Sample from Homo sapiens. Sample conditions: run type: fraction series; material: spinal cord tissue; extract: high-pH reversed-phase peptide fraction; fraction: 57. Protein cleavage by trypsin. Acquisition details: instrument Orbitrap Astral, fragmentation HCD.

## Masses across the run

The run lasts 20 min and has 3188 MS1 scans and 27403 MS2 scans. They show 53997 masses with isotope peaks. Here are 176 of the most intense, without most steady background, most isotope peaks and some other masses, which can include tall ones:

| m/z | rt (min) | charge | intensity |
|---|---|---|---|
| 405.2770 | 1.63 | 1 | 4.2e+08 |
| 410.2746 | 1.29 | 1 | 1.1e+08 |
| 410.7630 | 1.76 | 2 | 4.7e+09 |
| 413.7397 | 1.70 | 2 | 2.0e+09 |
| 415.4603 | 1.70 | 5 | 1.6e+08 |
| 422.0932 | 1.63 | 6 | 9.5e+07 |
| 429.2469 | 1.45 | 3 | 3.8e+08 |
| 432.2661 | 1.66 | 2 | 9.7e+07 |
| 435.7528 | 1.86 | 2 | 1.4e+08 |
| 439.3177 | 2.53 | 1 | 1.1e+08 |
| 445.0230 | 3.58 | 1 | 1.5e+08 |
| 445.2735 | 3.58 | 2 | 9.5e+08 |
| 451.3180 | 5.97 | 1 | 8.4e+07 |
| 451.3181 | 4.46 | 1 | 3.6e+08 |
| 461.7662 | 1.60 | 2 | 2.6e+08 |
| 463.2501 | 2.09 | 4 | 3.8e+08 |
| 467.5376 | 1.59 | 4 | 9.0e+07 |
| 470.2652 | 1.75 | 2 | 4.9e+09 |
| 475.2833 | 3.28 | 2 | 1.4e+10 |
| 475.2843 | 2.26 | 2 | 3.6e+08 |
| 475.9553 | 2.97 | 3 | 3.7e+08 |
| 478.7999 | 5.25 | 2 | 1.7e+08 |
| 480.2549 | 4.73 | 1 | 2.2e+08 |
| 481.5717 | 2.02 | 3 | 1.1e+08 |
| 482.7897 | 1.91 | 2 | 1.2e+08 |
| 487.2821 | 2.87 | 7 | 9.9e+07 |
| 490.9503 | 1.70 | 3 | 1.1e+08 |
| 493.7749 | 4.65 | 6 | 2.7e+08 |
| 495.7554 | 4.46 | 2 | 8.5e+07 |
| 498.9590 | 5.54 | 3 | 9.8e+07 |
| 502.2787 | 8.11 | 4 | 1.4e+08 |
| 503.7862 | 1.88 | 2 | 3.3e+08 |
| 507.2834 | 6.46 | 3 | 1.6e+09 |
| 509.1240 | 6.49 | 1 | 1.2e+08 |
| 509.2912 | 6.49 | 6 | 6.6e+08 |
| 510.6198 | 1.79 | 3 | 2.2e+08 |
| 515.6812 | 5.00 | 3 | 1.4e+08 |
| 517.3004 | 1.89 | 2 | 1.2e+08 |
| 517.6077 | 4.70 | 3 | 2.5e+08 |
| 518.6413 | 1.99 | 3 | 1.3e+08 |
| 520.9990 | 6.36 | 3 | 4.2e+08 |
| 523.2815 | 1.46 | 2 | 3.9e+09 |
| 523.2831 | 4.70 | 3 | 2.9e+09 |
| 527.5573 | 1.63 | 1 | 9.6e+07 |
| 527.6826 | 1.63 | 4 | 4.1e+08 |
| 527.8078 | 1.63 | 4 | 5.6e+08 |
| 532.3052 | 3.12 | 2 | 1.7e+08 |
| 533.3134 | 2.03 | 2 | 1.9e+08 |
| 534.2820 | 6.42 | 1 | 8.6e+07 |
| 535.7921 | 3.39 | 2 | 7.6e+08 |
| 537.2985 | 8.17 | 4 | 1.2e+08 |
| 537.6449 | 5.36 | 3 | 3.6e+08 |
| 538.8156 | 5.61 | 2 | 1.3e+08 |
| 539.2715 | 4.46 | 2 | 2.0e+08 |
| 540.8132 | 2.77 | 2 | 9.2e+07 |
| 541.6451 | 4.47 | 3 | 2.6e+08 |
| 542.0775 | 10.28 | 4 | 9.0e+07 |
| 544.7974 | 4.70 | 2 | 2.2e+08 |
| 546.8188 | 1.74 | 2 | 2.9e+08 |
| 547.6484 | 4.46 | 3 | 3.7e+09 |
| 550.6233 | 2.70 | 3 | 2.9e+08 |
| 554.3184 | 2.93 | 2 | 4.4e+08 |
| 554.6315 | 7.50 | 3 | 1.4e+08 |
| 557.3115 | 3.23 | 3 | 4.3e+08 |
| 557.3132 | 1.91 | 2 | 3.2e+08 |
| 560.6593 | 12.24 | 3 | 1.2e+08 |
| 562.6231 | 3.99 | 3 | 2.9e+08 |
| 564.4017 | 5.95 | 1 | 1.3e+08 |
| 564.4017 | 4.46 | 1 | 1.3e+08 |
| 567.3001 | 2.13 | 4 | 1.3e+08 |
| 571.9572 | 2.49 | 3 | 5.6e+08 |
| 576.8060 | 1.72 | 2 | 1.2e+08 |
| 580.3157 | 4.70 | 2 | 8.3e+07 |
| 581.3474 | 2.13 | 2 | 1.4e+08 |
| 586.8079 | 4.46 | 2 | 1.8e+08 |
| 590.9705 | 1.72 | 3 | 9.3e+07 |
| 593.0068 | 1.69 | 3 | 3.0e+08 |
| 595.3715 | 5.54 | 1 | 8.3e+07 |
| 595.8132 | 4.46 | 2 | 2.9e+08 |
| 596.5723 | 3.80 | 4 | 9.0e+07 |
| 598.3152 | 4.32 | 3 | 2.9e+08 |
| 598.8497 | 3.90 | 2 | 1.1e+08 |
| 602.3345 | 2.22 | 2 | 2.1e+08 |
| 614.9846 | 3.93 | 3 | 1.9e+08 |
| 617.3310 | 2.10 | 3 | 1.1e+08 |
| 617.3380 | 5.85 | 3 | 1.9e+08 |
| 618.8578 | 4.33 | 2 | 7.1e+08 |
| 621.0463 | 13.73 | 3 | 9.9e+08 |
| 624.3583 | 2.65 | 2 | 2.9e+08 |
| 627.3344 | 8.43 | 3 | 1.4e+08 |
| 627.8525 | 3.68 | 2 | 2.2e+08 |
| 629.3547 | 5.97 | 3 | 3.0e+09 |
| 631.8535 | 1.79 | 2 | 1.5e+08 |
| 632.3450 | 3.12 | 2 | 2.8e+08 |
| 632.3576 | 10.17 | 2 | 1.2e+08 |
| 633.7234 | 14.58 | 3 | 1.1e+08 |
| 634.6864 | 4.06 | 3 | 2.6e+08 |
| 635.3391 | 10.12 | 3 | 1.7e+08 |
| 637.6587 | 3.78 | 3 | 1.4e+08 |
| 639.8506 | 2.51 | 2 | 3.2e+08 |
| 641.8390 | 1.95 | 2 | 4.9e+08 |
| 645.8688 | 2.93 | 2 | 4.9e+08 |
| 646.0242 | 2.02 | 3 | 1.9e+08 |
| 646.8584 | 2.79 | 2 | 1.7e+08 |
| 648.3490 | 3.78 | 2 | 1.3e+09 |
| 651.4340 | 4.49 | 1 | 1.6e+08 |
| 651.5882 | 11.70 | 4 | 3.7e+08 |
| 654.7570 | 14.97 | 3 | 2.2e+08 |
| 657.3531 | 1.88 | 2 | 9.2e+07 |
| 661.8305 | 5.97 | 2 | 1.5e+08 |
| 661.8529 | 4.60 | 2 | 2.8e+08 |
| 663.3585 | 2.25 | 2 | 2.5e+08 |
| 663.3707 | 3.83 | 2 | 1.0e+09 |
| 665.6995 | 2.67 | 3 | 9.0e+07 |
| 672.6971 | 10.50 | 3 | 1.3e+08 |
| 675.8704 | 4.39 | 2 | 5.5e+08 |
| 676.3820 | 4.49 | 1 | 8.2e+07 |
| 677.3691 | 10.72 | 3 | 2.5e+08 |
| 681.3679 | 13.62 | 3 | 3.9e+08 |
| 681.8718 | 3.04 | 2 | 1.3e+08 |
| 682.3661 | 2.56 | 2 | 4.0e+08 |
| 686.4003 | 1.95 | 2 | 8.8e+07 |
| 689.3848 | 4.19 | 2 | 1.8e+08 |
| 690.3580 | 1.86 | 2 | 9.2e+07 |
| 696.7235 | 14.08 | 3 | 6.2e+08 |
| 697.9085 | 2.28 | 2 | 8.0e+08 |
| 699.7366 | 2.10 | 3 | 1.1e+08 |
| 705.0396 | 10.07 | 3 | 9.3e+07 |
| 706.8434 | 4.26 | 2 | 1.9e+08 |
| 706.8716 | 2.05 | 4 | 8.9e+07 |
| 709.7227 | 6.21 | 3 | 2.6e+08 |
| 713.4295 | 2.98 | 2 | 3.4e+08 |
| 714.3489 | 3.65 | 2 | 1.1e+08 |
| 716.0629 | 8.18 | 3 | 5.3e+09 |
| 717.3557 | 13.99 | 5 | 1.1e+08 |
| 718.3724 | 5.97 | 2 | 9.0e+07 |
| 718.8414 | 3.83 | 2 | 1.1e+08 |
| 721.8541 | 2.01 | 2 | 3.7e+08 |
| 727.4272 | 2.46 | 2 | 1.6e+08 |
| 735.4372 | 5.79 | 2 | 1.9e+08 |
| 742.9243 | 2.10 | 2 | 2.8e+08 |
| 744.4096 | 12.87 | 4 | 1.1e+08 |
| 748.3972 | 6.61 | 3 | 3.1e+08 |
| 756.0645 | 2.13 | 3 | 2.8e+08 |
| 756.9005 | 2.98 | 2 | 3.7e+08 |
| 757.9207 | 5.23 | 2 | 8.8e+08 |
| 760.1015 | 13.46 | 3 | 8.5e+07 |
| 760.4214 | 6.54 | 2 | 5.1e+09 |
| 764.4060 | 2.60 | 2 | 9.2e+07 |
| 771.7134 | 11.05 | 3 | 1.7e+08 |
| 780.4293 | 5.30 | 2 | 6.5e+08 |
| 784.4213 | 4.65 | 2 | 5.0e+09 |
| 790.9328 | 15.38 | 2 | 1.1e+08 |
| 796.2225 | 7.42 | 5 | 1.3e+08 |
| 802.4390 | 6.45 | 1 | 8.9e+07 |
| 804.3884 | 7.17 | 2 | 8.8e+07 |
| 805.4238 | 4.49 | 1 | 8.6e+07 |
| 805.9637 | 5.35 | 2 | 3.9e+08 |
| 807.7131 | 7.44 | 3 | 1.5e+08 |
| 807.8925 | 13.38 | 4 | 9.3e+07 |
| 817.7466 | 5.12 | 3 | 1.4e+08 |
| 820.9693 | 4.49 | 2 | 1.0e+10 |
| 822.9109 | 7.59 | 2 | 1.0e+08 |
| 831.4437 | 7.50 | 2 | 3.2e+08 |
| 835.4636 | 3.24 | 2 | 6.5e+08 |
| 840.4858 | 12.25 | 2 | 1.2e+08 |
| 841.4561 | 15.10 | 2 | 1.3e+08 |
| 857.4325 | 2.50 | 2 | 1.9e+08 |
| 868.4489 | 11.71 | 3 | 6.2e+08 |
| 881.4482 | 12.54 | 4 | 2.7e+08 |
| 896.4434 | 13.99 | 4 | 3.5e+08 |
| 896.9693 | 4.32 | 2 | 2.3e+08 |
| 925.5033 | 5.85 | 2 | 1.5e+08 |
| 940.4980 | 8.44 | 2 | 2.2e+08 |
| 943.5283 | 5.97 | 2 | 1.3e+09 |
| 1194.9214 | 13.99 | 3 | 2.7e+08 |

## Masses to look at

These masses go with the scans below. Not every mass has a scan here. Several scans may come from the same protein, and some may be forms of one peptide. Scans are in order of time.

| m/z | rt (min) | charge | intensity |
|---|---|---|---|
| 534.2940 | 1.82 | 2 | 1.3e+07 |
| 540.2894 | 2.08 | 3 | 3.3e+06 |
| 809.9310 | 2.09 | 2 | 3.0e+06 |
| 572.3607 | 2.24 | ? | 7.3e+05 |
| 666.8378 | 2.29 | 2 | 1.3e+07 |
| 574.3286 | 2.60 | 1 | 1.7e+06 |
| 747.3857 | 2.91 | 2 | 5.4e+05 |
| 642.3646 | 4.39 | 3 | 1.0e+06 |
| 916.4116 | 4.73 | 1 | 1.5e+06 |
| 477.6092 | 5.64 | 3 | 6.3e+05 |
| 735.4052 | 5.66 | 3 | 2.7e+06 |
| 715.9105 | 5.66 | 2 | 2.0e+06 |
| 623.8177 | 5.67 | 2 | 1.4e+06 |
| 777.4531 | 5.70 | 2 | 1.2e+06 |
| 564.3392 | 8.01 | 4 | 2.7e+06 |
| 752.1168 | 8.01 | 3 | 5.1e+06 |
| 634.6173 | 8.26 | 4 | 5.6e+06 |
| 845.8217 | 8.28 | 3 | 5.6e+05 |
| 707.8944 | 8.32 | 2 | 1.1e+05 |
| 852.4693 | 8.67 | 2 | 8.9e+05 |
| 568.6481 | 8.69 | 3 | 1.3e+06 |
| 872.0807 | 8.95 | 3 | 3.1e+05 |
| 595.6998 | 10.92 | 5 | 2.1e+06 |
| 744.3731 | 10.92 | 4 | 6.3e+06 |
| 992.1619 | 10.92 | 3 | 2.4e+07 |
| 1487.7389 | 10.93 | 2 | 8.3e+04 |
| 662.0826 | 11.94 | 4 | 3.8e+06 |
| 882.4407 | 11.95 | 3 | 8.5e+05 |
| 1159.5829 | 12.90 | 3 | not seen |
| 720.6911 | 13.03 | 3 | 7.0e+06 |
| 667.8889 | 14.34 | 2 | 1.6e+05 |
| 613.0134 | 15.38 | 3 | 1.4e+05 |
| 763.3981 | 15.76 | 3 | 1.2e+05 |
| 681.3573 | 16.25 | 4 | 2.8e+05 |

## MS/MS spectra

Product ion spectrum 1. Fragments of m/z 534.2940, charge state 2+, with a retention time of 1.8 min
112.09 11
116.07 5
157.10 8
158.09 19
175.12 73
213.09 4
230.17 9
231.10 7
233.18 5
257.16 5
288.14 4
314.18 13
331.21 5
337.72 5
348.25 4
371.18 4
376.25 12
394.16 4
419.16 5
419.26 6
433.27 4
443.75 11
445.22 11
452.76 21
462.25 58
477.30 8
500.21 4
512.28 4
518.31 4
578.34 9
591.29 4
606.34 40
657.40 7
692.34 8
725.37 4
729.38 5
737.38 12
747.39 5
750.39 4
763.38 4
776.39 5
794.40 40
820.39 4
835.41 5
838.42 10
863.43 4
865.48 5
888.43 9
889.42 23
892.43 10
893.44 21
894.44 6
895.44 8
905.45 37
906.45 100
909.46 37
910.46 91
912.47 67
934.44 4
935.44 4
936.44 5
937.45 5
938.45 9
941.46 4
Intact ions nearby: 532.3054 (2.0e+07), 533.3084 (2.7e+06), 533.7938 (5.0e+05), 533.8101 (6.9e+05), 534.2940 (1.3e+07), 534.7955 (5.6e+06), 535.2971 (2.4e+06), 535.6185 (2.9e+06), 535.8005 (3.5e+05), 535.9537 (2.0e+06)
Rank 1: (+304.21)-ATEMGVR - near certain, 99%
Identified fragments: R-NH3 immonium 112.09 | y1-NH3 158.09 | y1 175.12 | y2-NH3 257.16 | internal MGV 288.14 | y3-NH3 314.18 | y3 331.21 | a1 348.25 | b1 376.25 | internal TEMG 419.16 | y4-NH3 445.22 | y4 462.25 | b2 477.30 | a3 578.34 | y5 591.29 | b3 606.34 | y6 692.34 | b4 737.38 | b5-H2O 776.39 | b5 794.40

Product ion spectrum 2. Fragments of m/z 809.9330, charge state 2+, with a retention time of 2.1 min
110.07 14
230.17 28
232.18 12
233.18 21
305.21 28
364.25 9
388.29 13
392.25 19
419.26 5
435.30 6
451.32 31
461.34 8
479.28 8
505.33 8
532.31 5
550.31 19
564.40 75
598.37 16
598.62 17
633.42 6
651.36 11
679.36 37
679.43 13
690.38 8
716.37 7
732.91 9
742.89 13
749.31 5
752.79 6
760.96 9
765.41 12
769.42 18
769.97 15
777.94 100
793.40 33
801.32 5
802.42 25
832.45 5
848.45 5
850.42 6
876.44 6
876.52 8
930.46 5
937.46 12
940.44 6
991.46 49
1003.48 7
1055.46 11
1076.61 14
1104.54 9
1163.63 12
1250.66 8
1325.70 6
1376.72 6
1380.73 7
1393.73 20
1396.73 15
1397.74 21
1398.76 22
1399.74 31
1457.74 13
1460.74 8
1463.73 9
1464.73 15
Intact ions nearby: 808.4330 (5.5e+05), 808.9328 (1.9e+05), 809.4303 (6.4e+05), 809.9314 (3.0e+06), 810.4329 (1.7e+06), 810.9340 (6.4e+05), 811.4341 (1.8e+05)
Rank 1: (+304.21)-SSAENM(+15.99)DLK(+304.21) - near certain, 99%
Identified fragments: whole tag 305.21 | a1 364.25 | b1 392.25 | y1 451.32 | b2 479.28 | b3 550.31 | y2 564.40 | a4 651.36 | b4 679.36 | y3 679.43 | a5 765.41 | precursor-CH4SO++ 777.94 | b5 793.40 | b6-CH4SO 876.44 | b6 940.44 | b7-CH4SO 991.46 | b7 1055.46 | b8-CH4SO 1104.54

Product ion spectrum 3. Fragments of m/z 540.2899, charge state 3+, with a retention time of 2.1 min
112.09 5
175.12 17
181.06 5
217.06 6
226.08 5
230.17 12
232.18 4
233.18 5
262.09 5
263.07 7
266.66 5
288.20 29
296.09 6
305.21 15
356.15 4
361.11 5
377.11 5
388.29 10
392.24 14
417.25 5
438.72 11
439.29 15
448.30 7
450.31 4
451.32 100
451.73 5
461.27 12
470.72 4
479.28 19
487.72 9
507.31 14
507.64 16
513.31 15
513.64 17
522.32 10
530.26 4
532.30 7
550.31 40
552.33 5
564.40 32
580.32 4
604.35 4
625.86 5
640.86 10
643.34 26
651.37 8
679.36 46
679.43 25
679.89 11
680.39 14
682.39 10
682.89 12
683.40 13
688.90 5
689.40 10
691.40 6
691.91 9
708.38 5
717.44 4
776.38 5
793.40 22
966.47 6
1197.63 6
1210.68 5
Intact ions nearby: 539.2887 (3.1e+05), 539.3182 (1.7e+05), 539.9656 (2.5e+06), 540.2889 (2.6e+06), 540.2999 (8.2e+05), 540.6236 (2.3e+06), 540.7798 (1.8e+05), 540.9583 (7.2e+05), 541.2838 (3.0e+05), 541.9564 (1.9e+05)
The same neutral mass as scan 2, at another charge and at about the same time. The peaks in common include scan 2's b1, b2, b3, b4, b5, y1, y2 and y3.
Rank 1: (+304.21)-SSAENM(+15.99)DLK(+304.21) - near certain, 99%
Identified fragments: internal NM(+15.99) 262.09 | internal M(+15.99)D 263.07 | whole tag 305.21 | internal NM(+15.99)D 377.11 | b1 392.24 | y1 451.32 | b2-H2O 461.27 | b2 479.28 | a3 522.32 | b3-H2O 532.30 | b3 550.31 | y2 564.40 | a4 651.37 | b4 679.36 | y3 679.43 | b5-NH3 776.38 | b5 793.40

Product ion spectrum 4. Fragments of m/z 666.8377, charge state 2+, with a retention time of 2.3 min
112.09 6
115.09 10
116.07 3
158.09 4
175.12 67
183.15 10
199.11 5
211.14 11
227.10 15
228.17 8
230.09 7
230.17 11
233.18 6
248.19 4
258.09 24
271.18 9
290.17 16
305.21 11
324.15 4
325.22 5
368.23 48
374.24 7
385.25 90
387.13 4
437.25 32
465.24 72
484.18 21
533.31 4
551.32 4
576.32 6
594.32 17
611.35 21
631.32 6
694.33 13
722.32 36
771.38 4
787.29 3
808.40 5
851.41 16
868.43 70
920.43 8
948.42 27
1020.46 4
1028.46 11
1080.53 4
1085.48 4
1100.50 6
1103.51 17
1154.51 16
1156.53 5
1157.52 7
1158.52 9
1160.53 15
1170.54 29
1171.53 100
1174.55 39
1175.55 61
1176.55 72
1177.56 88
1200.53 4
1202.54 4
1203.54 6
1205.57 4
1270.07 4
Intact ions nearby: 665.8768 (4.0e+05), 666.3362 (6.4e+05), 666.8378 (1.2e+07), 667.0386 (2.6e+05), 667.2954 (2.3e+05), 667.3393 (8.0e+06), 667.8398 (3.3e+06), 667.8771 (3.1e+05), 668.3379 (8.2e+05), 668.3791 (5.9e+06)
Rank 1: (+304.21)-C(+57.02)PC(+57.02)PEPLR - near certain, 99%
Identified fragments: R-NH3 immonium 112.09 | y1-NH3 158.09 | y1 175.12 | internal PL-CO 183.15 | internal PE-CO 199.11 | internal PL 211.14 | internal PE 227.10 | internal PC(+57.02)-CO 230.09 | internal PC(+57.02) 258.09 | y2-NH3 271.18 | whole tag 305.21 | internal PEP 324.15 | y3-NH3 368.23 | y3 385.25 | internal C(+57.02)PE 387.13 | a1 437.25 | b1 465.24 | internal PC(+57.02)PE 484.18 | y5-NH3 594.32 | y5 611.35 | a3 694.33 | b3 722.32 | y6 771.38 | y7-NH3 851.41 | y7 868.43 | a5 920.43 | b5 948.42

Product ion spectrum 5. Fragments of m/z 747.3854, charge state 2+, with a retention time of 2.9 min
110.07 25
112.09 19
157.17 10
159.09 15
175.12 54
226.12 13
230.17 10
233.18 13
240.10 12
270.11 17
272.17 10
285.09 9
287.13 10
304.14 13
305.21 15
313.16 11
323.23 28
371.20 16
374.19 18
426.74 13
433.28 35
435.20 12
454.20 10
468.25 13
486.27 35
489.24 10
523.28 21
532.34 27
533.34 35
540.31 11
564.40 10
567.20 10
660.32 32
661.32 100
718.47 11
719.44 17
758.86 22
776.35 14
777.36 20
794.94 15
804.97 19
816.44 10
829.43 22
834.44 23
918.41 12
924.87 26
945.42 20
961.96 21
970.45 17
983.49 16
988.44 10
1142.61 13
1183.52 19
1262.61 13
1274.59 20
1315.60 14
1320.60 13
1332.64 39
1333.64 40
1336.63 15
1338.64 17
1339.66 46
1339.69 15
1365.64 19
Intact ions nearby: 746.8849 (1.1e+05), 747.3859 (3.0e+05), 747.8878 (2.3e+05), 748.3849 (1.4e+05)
Rank 1: (+304.21)-QVWDTAGQER - near certain, 99%
Identified fragments: R-NH3 immonium 112.09 | W immonium 159.09 | y1 175.12 | y2-NH3 287.13 | whole tag 305.21 | b1 433.28 | y4 489.24 | b2 532.34 | y6 661.32 | y7 776.35 | y8-NH3 945.42

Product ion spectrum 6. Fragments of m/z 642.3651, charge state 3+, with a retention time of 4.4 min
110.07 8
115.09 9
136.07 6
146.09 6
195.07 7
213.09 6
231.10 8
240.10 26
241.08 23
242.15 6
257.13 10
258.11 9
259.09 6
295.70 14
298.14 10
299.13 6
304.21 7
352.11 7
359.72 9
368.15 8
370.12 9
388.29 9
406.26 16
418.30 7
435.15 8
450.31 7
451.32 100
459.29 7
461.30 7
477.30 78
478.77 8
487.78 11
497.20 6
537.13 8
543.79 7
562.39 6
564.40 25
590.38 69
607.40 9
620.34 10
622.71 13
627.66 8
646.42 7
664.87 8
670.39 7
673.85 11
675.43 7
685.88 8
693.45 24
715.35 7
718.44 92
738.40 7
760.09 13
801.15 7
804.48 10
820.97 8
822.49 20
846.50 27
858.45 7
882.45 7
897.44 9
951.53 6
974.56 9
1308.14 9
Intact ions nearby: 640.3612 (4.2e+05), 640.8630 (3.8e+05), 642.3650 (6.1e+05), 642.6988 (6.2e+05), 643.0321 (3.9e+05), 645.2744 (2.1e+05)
Rank 1: (+304.21)-TALQQQEEEIK(+304.21) - near certain, 99%
Identified fragments: internal EE-CO 231.10 | internal QE-H2O 240.10 | internal EE-H2O 241.08 | internal LQ 242.15 | internal QQ 257.13 | internal QE 258.11 | internal EE 259.09 | b1 406.26 | y1 451.32 | b2-H2O 459.29 | b2 477.30 | a3 562.39 | y2 564.40 | b3 590.38 | y3-H2O 675.43 | y3 693.45 | b4 718.44 | y4-H2O 804.48 | y4 822.49 | b5 846.50 | y5 951.53 | b6 974.56

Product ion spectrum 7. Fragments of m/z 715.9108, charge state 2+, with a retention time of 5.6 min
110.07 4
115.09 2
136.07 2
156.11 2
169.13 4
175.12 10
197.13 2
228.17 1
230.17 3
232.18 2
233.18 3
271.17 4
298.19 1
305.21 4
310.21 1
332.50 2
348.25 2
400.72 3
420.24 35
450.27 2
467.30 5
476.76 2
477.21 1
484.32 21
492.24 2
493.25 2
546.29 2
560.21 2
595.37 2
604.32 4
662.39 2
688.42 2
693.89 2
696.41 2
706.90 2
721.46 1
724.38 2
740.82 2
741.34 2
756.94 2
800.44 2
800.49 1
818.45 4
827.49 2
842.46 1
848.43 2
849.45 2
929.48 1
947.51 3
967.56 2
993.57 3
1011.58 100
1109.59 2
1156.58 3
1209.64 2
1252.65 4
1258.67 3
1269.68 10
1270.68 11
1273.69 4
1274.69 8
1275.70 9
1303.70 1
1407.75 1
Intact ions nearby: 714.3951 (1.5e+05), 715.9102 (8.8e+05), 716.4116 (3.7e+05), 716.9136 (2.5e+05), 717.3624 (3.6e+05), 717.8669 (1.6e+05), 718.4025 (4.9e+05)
Rank 1: (+304.21)-DPSLTEPVIR - near certain, 98%
Identified fragments: internal PV-CO 169.13 | y1 175.12 | internal PV 197.13 | y2-NH3 271.17 | whole tag 305.21 | b1 420.24 | y4-NH3 467.30 | y4 484.32 | b3 604.32 | y6-H2O 696.41 | precursor-H2O++ 706.90 | b5-H2O 800.44 | b5 818.45 | y7 827.49 | b6-H2O 929.48 | b6 947.51 | y9-H2O 993.57 | y9 1011.58

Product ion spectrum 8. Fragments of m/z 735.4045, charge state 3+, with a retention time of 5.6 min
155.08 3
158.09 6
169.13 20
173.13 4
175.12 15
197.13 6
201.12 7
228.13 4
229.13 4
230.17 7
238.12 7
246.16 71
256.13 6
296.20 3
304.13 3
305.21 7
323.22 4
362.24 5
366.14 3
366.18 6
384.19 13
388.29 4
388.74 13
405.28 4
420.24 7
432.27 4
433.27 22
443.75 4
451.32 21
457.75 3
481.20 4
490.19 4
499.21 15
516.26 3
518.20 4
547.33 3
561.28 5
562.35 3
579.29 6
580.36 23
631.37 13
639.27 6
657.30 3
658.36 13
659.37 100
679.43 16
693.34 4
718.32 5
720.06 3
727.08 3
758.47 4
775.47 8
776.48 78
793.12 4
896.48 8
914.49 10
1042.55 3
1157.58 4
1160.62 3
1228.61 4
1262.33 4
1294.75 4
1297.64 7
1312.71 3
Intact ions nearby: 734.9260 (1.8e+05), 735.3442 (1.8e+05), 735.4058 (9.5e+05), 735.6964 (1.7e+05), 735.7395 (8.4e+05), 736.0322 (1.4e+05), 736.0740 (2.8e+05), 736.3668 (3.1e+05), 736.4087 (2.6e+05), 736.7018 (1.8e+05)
Rank 1: (+304.21)-GAPEPGTQDASIPVEK(+304.21) - near certain, 99%
Identified fragments: internal PG 155.08 | internal PV-CO 169.13 | internal SI-CO 173.13 | internal PV 197.13 | internal SI 201.12 | internal PGT-H2O 238.12 | internal PGT 256.13 | whole tag 305.21 | b1 362.24 | internal PGTQ 384.19 | y4++ 388.74 | a2 405.28 | b2 433.27 | y1 451.32 | internal PGTQD 499.21 | y2-H2O 562.35 | y2 580.36 | a4 631.37 | b4 659.37 | y3 679.43 | y4-H2O 758.47 | y4 776.48 | b7-H2O 896.48 | b7 914.49 | b8 1042.55 | b9 1157.58 | b10 1228.61 | b11-H2O 1297.64

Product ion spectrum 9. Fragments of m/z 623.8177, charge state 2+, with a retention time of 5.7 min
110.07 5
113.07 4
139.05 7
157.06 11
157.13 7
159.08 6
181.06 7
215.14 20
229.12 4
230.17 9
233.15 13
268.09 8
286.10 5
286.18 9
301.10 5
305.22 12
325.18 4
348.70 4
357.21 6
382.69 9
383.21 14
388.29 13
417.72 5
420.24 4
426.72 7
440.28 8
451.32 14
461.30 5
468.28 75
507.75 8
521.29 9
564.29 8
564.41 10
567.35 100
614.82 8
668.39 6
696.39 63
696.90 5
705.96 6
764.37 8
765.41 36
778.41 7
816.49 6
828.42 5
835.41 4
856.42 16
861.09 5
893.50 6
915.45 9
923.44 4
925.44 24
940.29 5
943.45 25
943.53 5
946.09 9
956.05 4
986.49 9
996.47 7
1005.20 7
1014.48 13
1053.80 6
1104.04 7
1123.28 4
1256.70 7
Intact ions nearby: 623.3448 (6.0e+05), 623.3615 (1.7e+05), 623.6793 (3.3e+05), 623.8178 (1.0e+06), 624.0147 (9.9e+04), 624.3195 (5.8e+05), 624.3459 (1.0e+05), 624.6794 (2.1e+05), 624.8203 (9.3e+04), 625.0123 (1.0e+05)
Rank 1: (+304.21)-YVEC(+57.02)SALT - near certain, 99%
Identified fragments: internal SA 159.08 | y2-H2O 215.14 | internal VE 229.12 | y2 233.15 | y3-H2O 286.18 | whole tag 305.22 | a1 440.28 | b1 468.28 | b2 567.35 | precursor-H2O++ 614.82 | a3 668.39 | b3 696.39 | a4 828.42 | b4 856.42 | a5 915.45 | b5-H2O 925.44 | b5 943.45 | a6 986.49 | b6-H2O 996.47 | b6 1014.48

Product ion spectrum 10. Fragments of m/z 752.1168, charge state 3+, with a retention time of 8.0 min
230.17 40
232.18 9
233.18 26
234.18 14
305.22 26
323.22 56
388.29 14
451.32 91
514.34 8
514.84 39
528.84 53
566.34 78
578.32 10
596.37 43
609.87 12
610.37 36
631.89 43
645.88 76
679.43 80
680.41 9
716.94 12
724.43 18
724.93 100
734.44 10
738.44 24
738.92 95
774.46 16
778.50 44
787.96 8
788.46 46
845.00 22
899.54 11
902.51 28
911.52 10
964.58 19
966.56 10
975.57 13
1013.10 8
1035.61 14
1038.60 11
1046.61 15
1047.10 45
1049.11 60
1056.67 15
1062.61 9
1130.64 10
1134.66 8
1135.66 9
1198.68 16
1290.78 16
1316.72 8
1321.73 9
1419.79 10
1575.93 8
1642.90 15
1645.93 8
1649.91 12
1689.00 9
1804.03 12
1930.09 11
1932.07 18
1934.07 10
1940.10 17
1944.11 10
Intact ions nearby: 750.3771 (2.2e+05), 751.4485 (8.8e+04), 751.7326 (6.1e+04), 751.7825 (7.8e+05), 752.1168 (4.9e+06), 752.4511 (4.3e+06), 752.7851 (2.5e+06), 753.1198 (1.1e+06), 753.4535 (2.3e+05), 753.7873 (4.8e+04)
Rank 1: (+304.21)-K(+304.21)VM(+15.99)HLQDVEVK(+304.21) - very likely, 85%
Identified fragments: whole tag 305.22 | y1 451.32 | y3 679.43 | b7++ 738.92 | y4 778.50 | b8++ 788.46 | b10++ 902.51 | y7 1134.66 | y7 13C 1135.66 | b8 1575.93 | b10 1804.03

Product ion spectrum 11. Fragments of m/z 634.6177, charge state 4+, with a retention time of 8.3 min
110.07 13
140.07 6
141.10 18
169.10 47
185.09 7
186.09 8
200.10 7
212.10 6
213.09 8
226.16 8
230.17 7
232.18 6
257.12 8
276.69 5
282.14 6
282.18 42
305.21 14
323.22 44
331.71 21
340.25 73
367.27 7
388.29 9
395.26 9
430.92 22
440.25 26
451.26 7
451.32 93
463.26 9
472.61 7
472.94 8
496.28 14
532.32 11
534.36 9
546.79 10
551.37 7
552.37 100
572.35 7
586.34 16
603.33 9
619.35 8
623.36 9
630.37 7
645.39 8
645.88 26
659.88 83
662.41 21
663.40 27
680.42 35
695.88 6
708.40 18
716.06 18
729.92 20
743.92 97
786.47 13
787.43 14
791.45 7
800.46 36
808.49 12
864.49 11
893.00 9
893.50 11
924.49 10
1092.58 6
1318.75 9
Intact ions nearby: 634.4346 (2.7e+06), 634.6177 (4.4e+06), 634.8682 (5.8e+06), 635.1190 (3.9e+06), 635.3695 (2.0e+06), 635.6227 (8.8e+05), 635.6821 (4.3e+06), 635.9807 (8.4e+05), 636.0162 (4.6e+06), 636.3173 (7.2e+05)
Rank 1: (+304.21)-PALLHSTFFPALQGAQTK(+304.21) - near certain, 99%
Identified fragments: H immonium 110.07 | internal PA-CO 141.10 | internal PA 169.10 | internal QG 186.09 | internal AQ 200.10 | y1++ 226.16 | internal QGA 257.12 | y2++ 276.69 | internal PAL 282.18 | whole tag 305.21 | y3-H2O++ 331.71 | y1 451.32 | y2-H2O 534.36 | y2 552.37 | b8++ 586.34 | b9++ 659.88 | y3-H2O 662.41 | y3-NH3 663.40 | y3 680.42 | b10++ 708.40 | b11++ 743.92 | y5-NH3 791.45 | b12++ 800.46 | y5 808.49 | b13++ 864.49 | b14++ 893.00 | b14++ 13C 893.50 | b9 1318.75

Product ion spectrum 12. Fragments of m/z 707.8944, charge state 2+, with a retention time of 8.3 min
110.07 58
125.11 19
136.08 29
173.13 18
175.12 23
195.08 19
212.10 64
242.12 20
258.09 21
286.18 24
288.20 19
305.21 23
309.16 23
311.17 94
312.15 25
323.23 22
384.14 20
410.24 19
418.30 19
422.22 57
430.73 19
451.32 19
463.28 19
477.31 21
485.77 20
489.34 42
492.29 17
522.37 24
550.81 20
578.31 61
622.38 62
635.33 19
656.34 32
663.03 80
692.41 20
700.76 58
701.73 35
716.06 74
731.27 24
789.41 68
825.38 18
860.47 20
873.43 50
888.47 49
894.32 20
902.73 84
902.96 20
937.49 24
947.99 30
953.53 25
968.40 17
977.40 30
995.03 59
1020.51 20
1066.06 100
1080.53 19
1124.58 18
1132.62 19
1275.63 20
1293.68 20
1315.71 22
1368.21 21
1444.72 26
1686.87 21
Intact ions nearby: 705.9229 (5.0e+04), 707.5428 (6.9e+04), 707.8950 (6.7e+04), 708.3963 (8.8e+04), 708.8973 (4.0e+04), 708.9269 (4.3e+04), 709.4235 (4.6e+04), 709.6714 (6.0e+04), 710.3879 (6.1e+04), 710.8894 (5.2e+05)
Rank 1: no reliable match

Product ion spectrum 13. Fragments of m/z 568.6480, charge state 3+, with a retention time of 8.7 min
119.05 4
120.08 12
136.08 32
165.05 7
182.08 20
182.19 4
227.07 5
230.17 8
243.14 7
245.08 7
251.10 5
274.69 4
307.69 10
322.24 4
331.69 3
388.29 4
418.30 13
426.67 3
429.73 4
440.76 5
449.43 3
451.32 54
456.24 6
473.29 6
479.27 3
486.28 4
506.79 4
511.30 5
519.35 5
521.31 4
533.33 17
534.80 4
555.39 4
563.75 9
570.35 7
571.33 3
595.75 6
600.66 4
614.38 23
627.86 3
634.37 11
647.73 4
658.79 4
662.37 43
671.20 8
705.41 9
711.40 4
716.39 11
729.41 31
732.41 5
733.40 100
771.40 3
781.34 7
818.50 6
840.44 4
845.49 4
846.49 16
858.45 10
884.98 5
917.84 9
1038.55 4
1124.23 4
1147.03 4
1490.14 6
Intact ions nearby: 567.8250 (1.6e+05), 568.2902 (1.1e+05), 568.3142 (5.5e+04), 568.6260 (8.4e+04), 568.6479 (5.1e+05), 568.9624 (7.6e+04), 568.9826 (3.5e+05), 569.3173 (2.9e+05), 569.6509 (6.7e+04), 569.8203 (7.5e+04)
Rank 1: (+304.21)-LDEALEDYK(+304.21) - near certain, 99%
Identified fragments: Y immonium 136.08 | internal DE-H2O 227.07 | internal DE 245.08 | y2++ 307.69 | b1 418.30 | y4++ 429.73 | y1 451.32 | y5++ 486.28 | b2 533.33 | y2 614.38 | a3 634.37 | b3 662.37 | a4 705.41 | y3-H2O 711.40 | y3 729.41 | b4 733.40 | y4-H2O 840.44 | b5 846.49 | y4 858.45

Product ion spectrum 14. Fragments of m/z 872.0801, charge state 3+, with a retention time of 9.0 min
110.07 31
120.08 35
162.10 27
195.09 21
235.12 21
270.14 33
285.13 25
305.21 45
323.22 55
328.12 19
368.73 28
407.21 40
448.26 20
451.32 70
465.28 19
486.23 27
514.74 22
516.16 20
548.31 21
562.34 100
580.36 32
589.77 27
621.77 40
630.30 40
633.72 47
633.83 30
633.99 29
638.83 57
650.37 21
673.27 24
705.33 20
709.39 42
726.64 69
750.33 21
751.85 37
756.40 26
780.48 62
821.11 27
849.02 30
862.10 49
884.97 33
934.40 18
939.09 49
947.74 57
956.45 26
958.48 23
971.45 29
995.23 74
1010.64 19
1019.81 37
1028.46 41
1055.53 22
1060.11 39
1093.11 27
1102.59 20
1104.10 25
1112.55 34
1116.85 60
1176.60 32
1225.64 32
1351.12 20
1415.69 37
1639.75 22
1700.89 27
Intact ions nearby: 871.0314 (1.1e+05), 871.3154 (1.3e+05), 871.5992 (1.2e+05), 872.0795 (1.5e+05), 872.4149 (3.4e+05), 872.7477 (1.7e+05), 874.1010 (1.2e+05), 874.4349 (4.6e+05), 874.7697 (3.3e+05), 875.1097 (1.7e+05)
Rank 1: (+304.21)-QEFM(+15.99)DGMTELGC(+57.02)DSIEK(+304.21) - near certain, 99%
Identified fragments: F immonium 120.08 | whole tag 305.21 | y5++ 448.26 | y1 451.32 | y2-H2O 562.34 | y2 580.36 | b3 709.39 | y4 780.48 | b5 971.45 | b6 1028.46 | y6 1055.53 | y7 1112.55 | y8 1225.64

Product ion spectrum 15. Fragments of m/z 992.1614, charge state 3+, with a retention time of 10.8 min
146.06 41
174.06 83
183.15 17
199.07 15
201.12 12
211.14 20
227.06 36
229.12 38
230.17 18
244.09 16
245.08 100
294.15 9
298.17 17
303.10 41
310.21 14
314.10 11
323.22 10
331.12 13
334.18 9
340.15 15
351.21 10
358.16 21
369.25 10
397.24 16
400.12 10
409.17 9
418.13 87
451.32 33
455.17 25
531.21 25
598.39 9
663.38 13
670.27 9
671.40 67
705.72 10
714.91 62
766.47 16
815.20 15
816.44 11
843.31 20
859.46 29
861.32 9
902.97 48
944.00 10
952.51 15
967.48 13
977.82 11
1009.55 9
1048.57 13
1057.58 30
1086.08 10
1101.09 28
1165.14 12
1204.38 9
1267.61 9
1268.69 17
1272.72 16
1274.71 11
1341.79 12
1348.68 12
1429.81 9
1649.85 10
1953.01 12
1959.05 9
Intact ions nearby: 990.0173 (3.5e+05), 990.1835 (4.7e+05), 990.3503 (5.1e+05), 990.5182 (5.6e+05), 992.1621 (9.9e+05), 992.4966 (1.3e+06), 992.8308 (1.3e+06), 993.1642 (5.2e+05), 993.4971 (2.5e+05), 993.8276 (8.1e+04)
Rank 1: (+42.01)-MEDLDQSPLVSSSDSPPRPQPAFK(+304.21) - near certain, 99%
Identified fragments: a1 146.06 | b1 174.06 | internal PL-CO 183.15 | internal DL-CO 201.12 | internal PL 211.14 | internal ED-H2O 227.06 | internal DL 229.12 | internal DQ 244.09 | internal ED 245.08 | internal SPL 298.17 | b2 303.10 | internal PLV 310.21 | internal DQS 331.12 | internal EDL-H2O 340.15 | internal PPR 351.21 | internal EDL 358.16 | internal SPLV 397.24 | b3-H2O 400.12 | b3 418.13 | y1 451.32 | b4 531.21 | y2 598.39 | y9++ 671.40 | y10++ 714.91 | y4 766.47 | b7-H2O 843.31 | y13++ 859.46 | b7 861.32 | y14++ 902.97 | y15-NH3++ 944.00 | y15++ 952.51 | y17-H2O++ 1048.57 | y17++ 1057.58 | y18++ 1101.09 | y9 1341.79

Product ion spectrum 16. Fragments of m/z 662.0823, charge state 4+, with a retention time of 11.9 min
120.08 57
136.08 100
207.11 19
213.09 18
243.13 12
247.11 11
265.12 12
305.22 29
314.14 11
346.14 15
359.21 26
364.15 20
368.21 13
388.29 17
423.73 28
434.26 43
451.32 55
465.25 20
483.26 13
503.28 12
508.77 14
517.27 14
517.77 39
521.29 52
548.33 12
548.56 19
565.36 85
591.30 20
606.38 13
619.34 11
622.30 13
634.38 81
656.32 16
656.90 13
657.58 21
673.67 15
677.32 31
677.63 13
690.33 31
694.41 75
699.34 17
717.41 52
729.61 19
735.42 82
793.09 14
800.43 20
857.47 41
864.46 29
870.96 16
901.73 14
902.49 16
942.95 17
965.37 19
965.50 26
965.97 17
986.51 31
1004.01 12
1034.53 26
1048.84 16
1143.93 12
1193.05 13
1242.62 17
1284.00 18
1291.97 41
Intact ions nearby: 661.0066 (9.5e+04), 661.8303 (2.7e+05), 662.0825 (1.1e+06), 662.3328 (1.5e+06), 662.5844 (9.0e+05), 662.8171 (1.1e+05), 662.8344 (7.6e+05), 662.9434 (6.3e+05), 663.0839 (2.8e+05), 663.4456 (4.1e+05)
Rank 1: (+304.21)-ESLTETSFESMIEYENK(+304.21) - near certain, 99%
Identified fragments: F immonium 120.08 | Y immonium 136.08 | internal IE 243.13 | internal SFE-H2O 346.14 | internal SFE 364.15 | b1 434.26 | y1 451.32 | b2-H2O 503.28 | b2 521.29 | y2-NH3 548.33 | y2 565.36 | a3 606.38 | b3 634.38 | precursor-H2O++++ 657.58 | y3 694.41 | b4-H2O 717.41 | b4 735.42 | y4 857.47 | b5 864.46 | b6 965.50 | y5 986.51 | b7-H2O 1034.53

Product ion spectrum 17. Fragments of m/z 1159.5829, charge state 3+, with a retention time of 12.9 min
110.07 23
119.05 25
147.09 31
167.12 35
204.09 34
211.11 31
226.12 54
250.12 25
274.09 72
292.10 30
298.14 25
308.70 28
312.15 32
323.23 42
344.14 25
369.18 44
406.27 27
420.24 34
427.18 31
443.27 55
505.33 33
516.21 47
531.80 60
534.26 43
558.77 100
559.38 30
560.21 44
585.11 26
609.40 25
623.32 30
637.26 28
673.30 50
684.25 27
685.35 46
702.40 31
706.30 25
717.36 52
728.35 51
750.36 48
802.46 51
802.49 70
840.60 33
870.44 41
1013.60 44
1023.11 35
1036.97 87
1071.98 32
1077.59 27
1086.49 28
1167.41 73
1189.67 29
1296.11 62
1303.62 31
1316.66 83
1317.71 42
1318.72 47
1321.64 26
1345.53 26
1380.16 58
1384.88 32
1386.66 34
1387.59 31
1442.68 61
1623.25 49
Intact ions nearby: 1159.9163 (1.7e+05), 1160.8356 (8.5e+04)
Rank 1: (+304.21)-DLAVVTQSAEAPAEEDLLGPNC(+57.02)YYDK(+304.21) - toss-up, 60%
Identified fragments: b1 420.24 | a2 505.33 | y9++ 717.36 | b5 802.49 | b7-H2O 1013.60 | b9 1189.67 | b10 1318.72

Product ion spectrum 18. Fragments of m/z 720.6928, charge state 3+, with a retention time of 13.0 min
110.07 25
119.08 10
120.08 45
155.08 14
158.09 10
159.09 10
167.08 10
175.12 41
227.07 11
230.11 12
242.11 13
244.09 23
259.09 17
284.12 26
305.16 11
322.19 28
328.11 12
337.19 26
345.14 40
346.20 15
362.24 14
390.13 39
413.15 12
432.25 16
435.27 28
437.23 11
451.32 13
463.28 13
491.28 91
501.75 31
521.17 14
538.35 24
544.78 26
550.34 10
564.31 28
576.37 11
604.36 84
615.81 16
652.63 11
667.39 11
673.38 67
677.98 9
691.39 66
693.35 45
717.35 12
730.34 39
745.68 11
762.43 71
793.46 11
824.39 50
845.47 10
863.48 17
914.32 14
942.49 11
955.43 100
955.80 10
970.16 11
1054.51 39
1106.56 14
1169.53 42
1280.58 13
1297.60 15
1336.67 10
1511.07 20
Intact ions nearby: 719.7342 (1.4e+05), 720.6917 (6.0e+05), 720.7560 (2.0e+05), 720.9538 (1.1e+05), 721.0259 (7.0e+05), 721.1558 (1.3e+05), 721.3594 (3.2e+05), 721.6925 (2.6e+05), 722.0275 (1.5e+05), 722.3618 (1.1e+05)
Rank 1: (+304.21)-GEISATQDVMMEEIFR - near certain, 99%
Identified fragments: F immonium 120.08 | y1-NH3 158.09 | y1 175.12 | internal TQ 230.11 | internal QD 244.09 | internal EE 259.09 | y2-NH3 305.16 | y2 322.19 | internal TQD 345.14 | b1 362.24 | internal MEE 390.13 | y3 435.27 | a2 463.28 | b2 491.28 | internal MMEE 521.17 | y4 564.31 | a3 576.37 | b3 604.36 | b4-H2O 673.38 | b4 691.39 | y5 693.35 | b5 762.43 | y6 824.39 | b6-H2O 845.47 | b6 863.48 | y7 955.43 | y8 1054.51 | b8 1106.56 | y9 1169.53 | y10-NH3 1280.58 | y10 1297.60 | b10 1336.67

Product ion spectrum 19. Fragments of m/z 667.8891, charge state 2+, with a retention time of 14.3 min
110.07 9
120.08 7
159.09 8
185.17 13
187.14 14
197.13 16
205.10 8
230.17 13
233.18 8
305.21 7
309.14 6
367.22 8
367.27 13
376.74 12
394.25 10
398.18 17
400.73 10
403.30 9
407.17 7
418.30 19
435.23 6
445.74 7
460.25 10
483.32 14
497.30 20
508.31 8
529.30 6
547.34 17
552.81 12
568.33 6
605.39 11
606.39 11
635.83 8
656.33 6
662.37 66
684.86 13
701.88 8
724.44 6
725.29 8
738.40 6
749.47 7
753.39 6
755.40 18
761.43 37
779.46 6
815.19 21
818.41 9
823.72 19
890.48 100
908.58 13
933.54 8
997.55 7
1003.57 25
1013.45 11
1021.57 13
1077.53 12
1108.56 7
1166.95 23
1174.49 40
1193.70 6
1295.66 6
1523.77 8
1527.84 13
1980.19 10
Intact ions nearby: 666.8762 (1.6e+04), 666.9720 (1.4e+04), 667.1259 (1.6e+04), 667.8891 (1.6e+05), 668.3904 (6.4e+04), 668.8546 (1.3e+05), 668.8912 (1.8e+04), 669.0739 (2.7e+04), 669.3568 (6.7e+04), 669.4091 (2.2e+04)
Rank 1: (+304.21)-IEDVEITLV - near certain, 99%
Identified fragments: whole tag 305.21 | b1 418.30 | b2 547.34 | b3 662.37 | b4 761.43 | b5 890.48 | b6 1003.57

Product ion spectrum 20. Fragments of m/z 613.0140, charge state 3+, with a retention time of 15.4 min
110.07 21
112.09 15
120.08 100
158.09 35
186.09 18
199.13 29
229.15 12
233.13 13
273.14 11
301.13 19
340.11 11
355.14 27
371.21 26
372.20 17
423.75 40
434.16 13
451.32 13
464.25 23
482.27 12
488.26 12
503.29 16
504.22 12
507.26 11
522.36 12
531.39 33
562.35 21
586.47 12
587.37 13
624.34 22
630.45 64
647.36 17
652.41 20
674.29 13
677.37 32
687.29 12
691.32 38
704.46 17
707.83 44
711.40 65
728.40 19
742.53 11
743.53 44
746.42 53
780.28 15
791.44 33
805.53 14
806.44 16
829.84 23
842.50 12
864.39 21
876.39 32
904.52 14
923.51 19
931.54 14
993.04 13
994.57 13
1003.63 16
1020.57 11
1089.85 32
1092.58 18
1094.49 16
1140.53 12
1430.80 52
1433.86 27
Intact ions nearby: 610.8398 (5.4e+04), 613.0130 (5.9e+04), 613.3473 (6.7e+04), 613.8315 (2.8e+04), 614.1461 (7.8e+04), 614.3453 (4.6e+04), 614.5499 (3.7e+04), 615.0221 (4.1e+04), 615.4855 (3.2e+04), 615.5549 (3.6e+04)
Rank 1: (+304.21)-ILVLFAANWDQSR - very likely, 90%
Identified fragments: R-NH3 immonium 112.09 | F immonium 120.08 | y1-NH3 158.09 | y3-H2O 372.20 | b2 531.39 | b3 630.45 | y5-NH3 674.29 | y5 691.32 | b4 743.53 | y7 876.39 | y9 1094.49 | b10-NH3 1430.80

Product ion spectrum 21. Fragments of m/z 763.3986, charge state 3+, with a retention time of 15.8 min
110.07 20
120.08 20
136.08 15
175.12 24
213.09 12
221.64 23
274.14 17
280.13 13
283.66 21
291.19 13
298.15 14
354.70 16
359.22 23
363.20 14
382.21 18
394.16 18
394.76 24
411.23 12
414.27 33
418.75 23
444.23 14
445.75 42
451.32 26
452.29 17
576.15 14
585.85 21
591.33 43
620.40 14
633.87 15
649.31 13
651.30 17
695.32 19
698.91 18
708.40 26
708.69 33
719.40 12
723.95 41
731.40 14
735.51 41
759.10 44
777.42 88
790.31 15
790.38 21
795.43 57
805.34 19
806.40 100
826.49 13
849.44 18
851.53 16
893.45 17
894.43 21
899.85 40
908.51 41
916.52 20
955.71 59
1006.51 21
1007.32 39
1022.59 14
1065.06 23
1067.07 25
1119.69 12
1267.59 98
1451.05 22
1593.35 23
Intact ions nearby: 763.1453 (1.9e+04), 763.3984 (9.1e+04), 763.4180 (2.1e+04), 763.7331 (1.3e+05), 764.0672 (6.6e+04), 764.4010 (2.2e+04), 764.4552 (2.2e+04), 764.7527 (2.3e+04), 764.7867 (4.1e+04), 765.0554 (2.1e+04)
Rank 1: (+304.21)-FNAASILC(+57.02)TLSPFNC(+57.02)IR - near certain, 99%
Identified fragments: F immonium 120.08 | y1 175.12 | b1 452.29 | b4 708.40 | b5-H2O 777.42 | b5 795.43 | y6 806.40 | b6 908.51 | y8 1006.51 | y10 1267.59

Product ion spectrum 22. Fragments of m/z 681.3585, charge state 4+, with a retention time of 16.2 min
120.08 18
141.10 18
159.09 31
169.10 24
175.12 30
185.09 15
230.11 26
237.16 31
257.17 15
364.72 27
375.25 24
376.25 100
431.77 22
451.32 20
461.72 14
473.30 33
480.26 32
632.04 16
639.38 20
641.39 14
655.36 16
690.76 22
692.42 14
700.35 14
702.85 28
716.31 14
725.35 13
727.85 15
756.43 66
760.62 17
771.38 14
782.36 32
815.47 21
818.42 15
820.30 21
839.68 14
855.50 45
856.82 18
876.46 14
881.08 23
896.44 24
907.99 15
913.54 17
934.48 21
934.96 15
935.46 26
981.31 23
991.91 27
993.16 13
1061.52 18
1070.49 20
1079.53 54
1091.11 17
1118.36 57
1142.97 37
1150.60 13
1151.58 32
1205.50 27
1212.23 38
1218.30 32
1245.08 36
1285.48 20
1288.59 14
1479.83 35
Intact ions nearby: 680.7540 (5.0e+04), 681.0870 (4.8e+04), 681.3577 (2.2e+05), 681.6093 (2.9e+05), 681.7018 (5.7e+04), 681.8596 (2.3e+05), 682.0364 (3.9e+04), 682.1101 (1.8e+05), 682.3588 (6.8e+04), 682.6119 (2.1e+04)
Rank 1: (+304.21)-APPWVPAMGFTLAPSLGC(+57.02)FVGSR - very likely, 90%
Identified fragments: F immonium 120.08 | W immonium 159.09 | y1 175.12 | b1 376.25 | b2 473.30 | internal PPWV 480.26 | y6 725.35 | b4 756.43 | y7 782.36 | b5 855.50 | y10-H2O 1061.52 | y10 1079.53

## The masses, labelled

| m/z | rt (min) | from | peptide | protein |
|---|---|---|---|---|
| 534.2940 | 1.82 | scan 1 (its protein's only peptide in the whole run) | (+304.21)-ATEMGVR | PRODH (rests on one peptide) |
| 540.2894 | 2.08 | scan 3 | (+304.21)-SSAENM(+15.99)DLK(+304.21) | RTN4 |
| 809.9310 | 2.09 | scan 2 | (+304.21)-SSAENM(+15.99)DLK(+304.21) | RTN4 |
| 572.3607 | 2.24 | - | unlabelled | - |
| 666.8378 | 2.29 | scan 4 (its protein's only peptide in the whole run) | (+304.21)-C(+57.02)PC(+57.02)PEPLR | UBE2Z (rests on one peptide) |
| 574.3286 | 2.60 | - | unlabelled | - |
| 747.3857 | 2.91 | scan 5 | (+304.21)-QVWDTAGQER | RAB33A (or a close relative) |
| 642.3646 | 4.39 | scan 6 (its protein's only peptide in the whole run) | (+304.21)-TALQQQEEEIK(+304.21) | KANK4 (rests on one peptide) |
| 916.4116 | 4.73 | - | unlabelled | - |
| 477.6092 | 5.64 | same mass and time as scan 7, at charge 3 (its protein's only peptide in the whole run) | (+304.21)-DPSLTEPVIR | PPP2R5E (rests on one peptide) |
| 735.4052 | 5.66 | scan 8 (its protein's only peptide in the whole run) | (+304.21)-GAPEPGTQDASIPVEK(+304.21) | SIRT5 (rests on one peptide) |
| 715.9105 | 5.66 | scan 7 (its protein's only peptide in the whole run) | (+304.21)-DPSLTEPVIR | PPP2R5E (rests on one peptide) |
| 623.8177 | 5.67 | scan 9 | (+304.21)-YVEC(+57.02)SALT | CDC42 (or a close relative) |
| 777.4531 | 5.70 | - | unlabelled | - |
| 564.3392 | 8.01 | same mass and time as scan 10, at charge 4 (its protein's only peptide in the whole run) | (+304.21)-K(+304.21)VM(+15.99)HLQDVEVK(+304.21) | TRIM4 (rests on one peptide) |
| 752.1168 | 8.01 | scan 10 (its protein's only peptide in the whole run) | (+304.21)-K(+304.21)VM(+15.99)HLQDVEVK(+304.21) | TRIM4 (rests on one peptide) |
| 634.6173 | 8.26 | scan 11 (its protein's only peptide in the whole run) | (+304.21)-PALLHSTFFPALQGAQTK(+304.21) | WARS1 (rests on one peptide) |
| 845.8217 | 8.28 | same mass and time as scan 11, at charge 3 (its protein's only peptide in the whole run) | (+304.21)-PALLHSTFFPALQGAQTK(+304.21) | WARS1 (rests on one peptide) |
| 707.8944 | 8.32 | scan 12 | unlabelled | - |
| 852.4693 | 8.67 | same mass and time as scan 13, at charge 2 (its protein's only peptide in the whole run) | (+304.21)-LDEALEDYK(+304.21) | TTC1 (rests on one peptide) |
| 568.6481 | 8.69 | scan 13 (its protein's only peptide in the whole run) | (+304.21)-LDEALEDYK(+304.21) | TTC1 (rests on one peptide) |
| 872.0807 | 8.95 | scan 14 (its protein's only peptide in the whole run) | (+304.21)-QEFM(+15.99)DGMTELGC(+57.02)DSIEK(+304.21) | DCUN1D1 (rests on one peptide) |
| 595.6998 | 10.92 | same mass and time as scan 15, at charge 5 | (+42.01)-MEDLDQSPLVSSSDSPPRPQPAFK(+304.21) | RTN4 |
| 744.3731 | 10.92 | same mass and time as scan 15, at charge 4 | (+42.01)-MEDLDQSPLVSSSDSPPRPQPAFK(+304.21) | RTN4 |
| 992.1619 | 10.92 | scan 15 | (+42.01)-MEDLDQSPLVSSSDSPPRPQPAFK(+304.21) | RTN4 |
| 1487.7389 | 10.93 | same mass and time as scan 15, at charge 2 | (+42.01)-MEDLDQSPLVSSSDSPPRPQPAFK(+304.21) | RTN4 |
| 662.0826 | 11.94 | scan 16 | (+304.21)-ESLTETSFESMIEYENK(+304.21) | RTN4 |
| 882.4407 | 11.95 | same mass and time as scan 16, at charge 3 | (+304.21)-ESLTETSFESMIEYENK(+304.21) | RTN4 |
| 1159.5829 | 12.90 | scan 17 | (+304.21)-DLAVVTQSAEAPAEEDLLGPNC(+57.02)YYDK(+304.21) (uncertain) | LSM14B, if the peptide is right |
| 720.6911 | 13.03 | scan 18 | (+304.21)-GEISATQDVMMEEIFR | BLMH |
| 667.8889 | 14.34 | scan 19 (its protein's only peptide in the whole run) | (+304.21)-IEDVEITLV | FCHSD2 (rests on one peptide) |
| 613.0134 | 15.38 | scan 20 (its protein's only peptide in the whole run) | (+304.21)-ILVLFAANWDQSR | CLVS2 (rests on one peptide) |
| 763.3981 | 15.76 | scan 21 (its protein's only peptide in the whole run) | (+304.21)-FNAASILC(+57.02)TLSPFNC(+57.02)IR | SCN7A (rests on one peptide) |
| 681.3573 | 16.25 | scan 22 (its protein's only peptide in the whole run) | (+304.21)-APPWVPAMGFTLAPSLGC(+57.02)FVGSR | TSPO (rests on one peptide) |

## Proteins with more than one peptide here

- Scans 2, 3, 15 and 16: 3 peptides of Reticulon-4 (RTN4, Q9NQC3). These scans cover residues 1-24, 202-210 and 769-785 of its 1192 residues.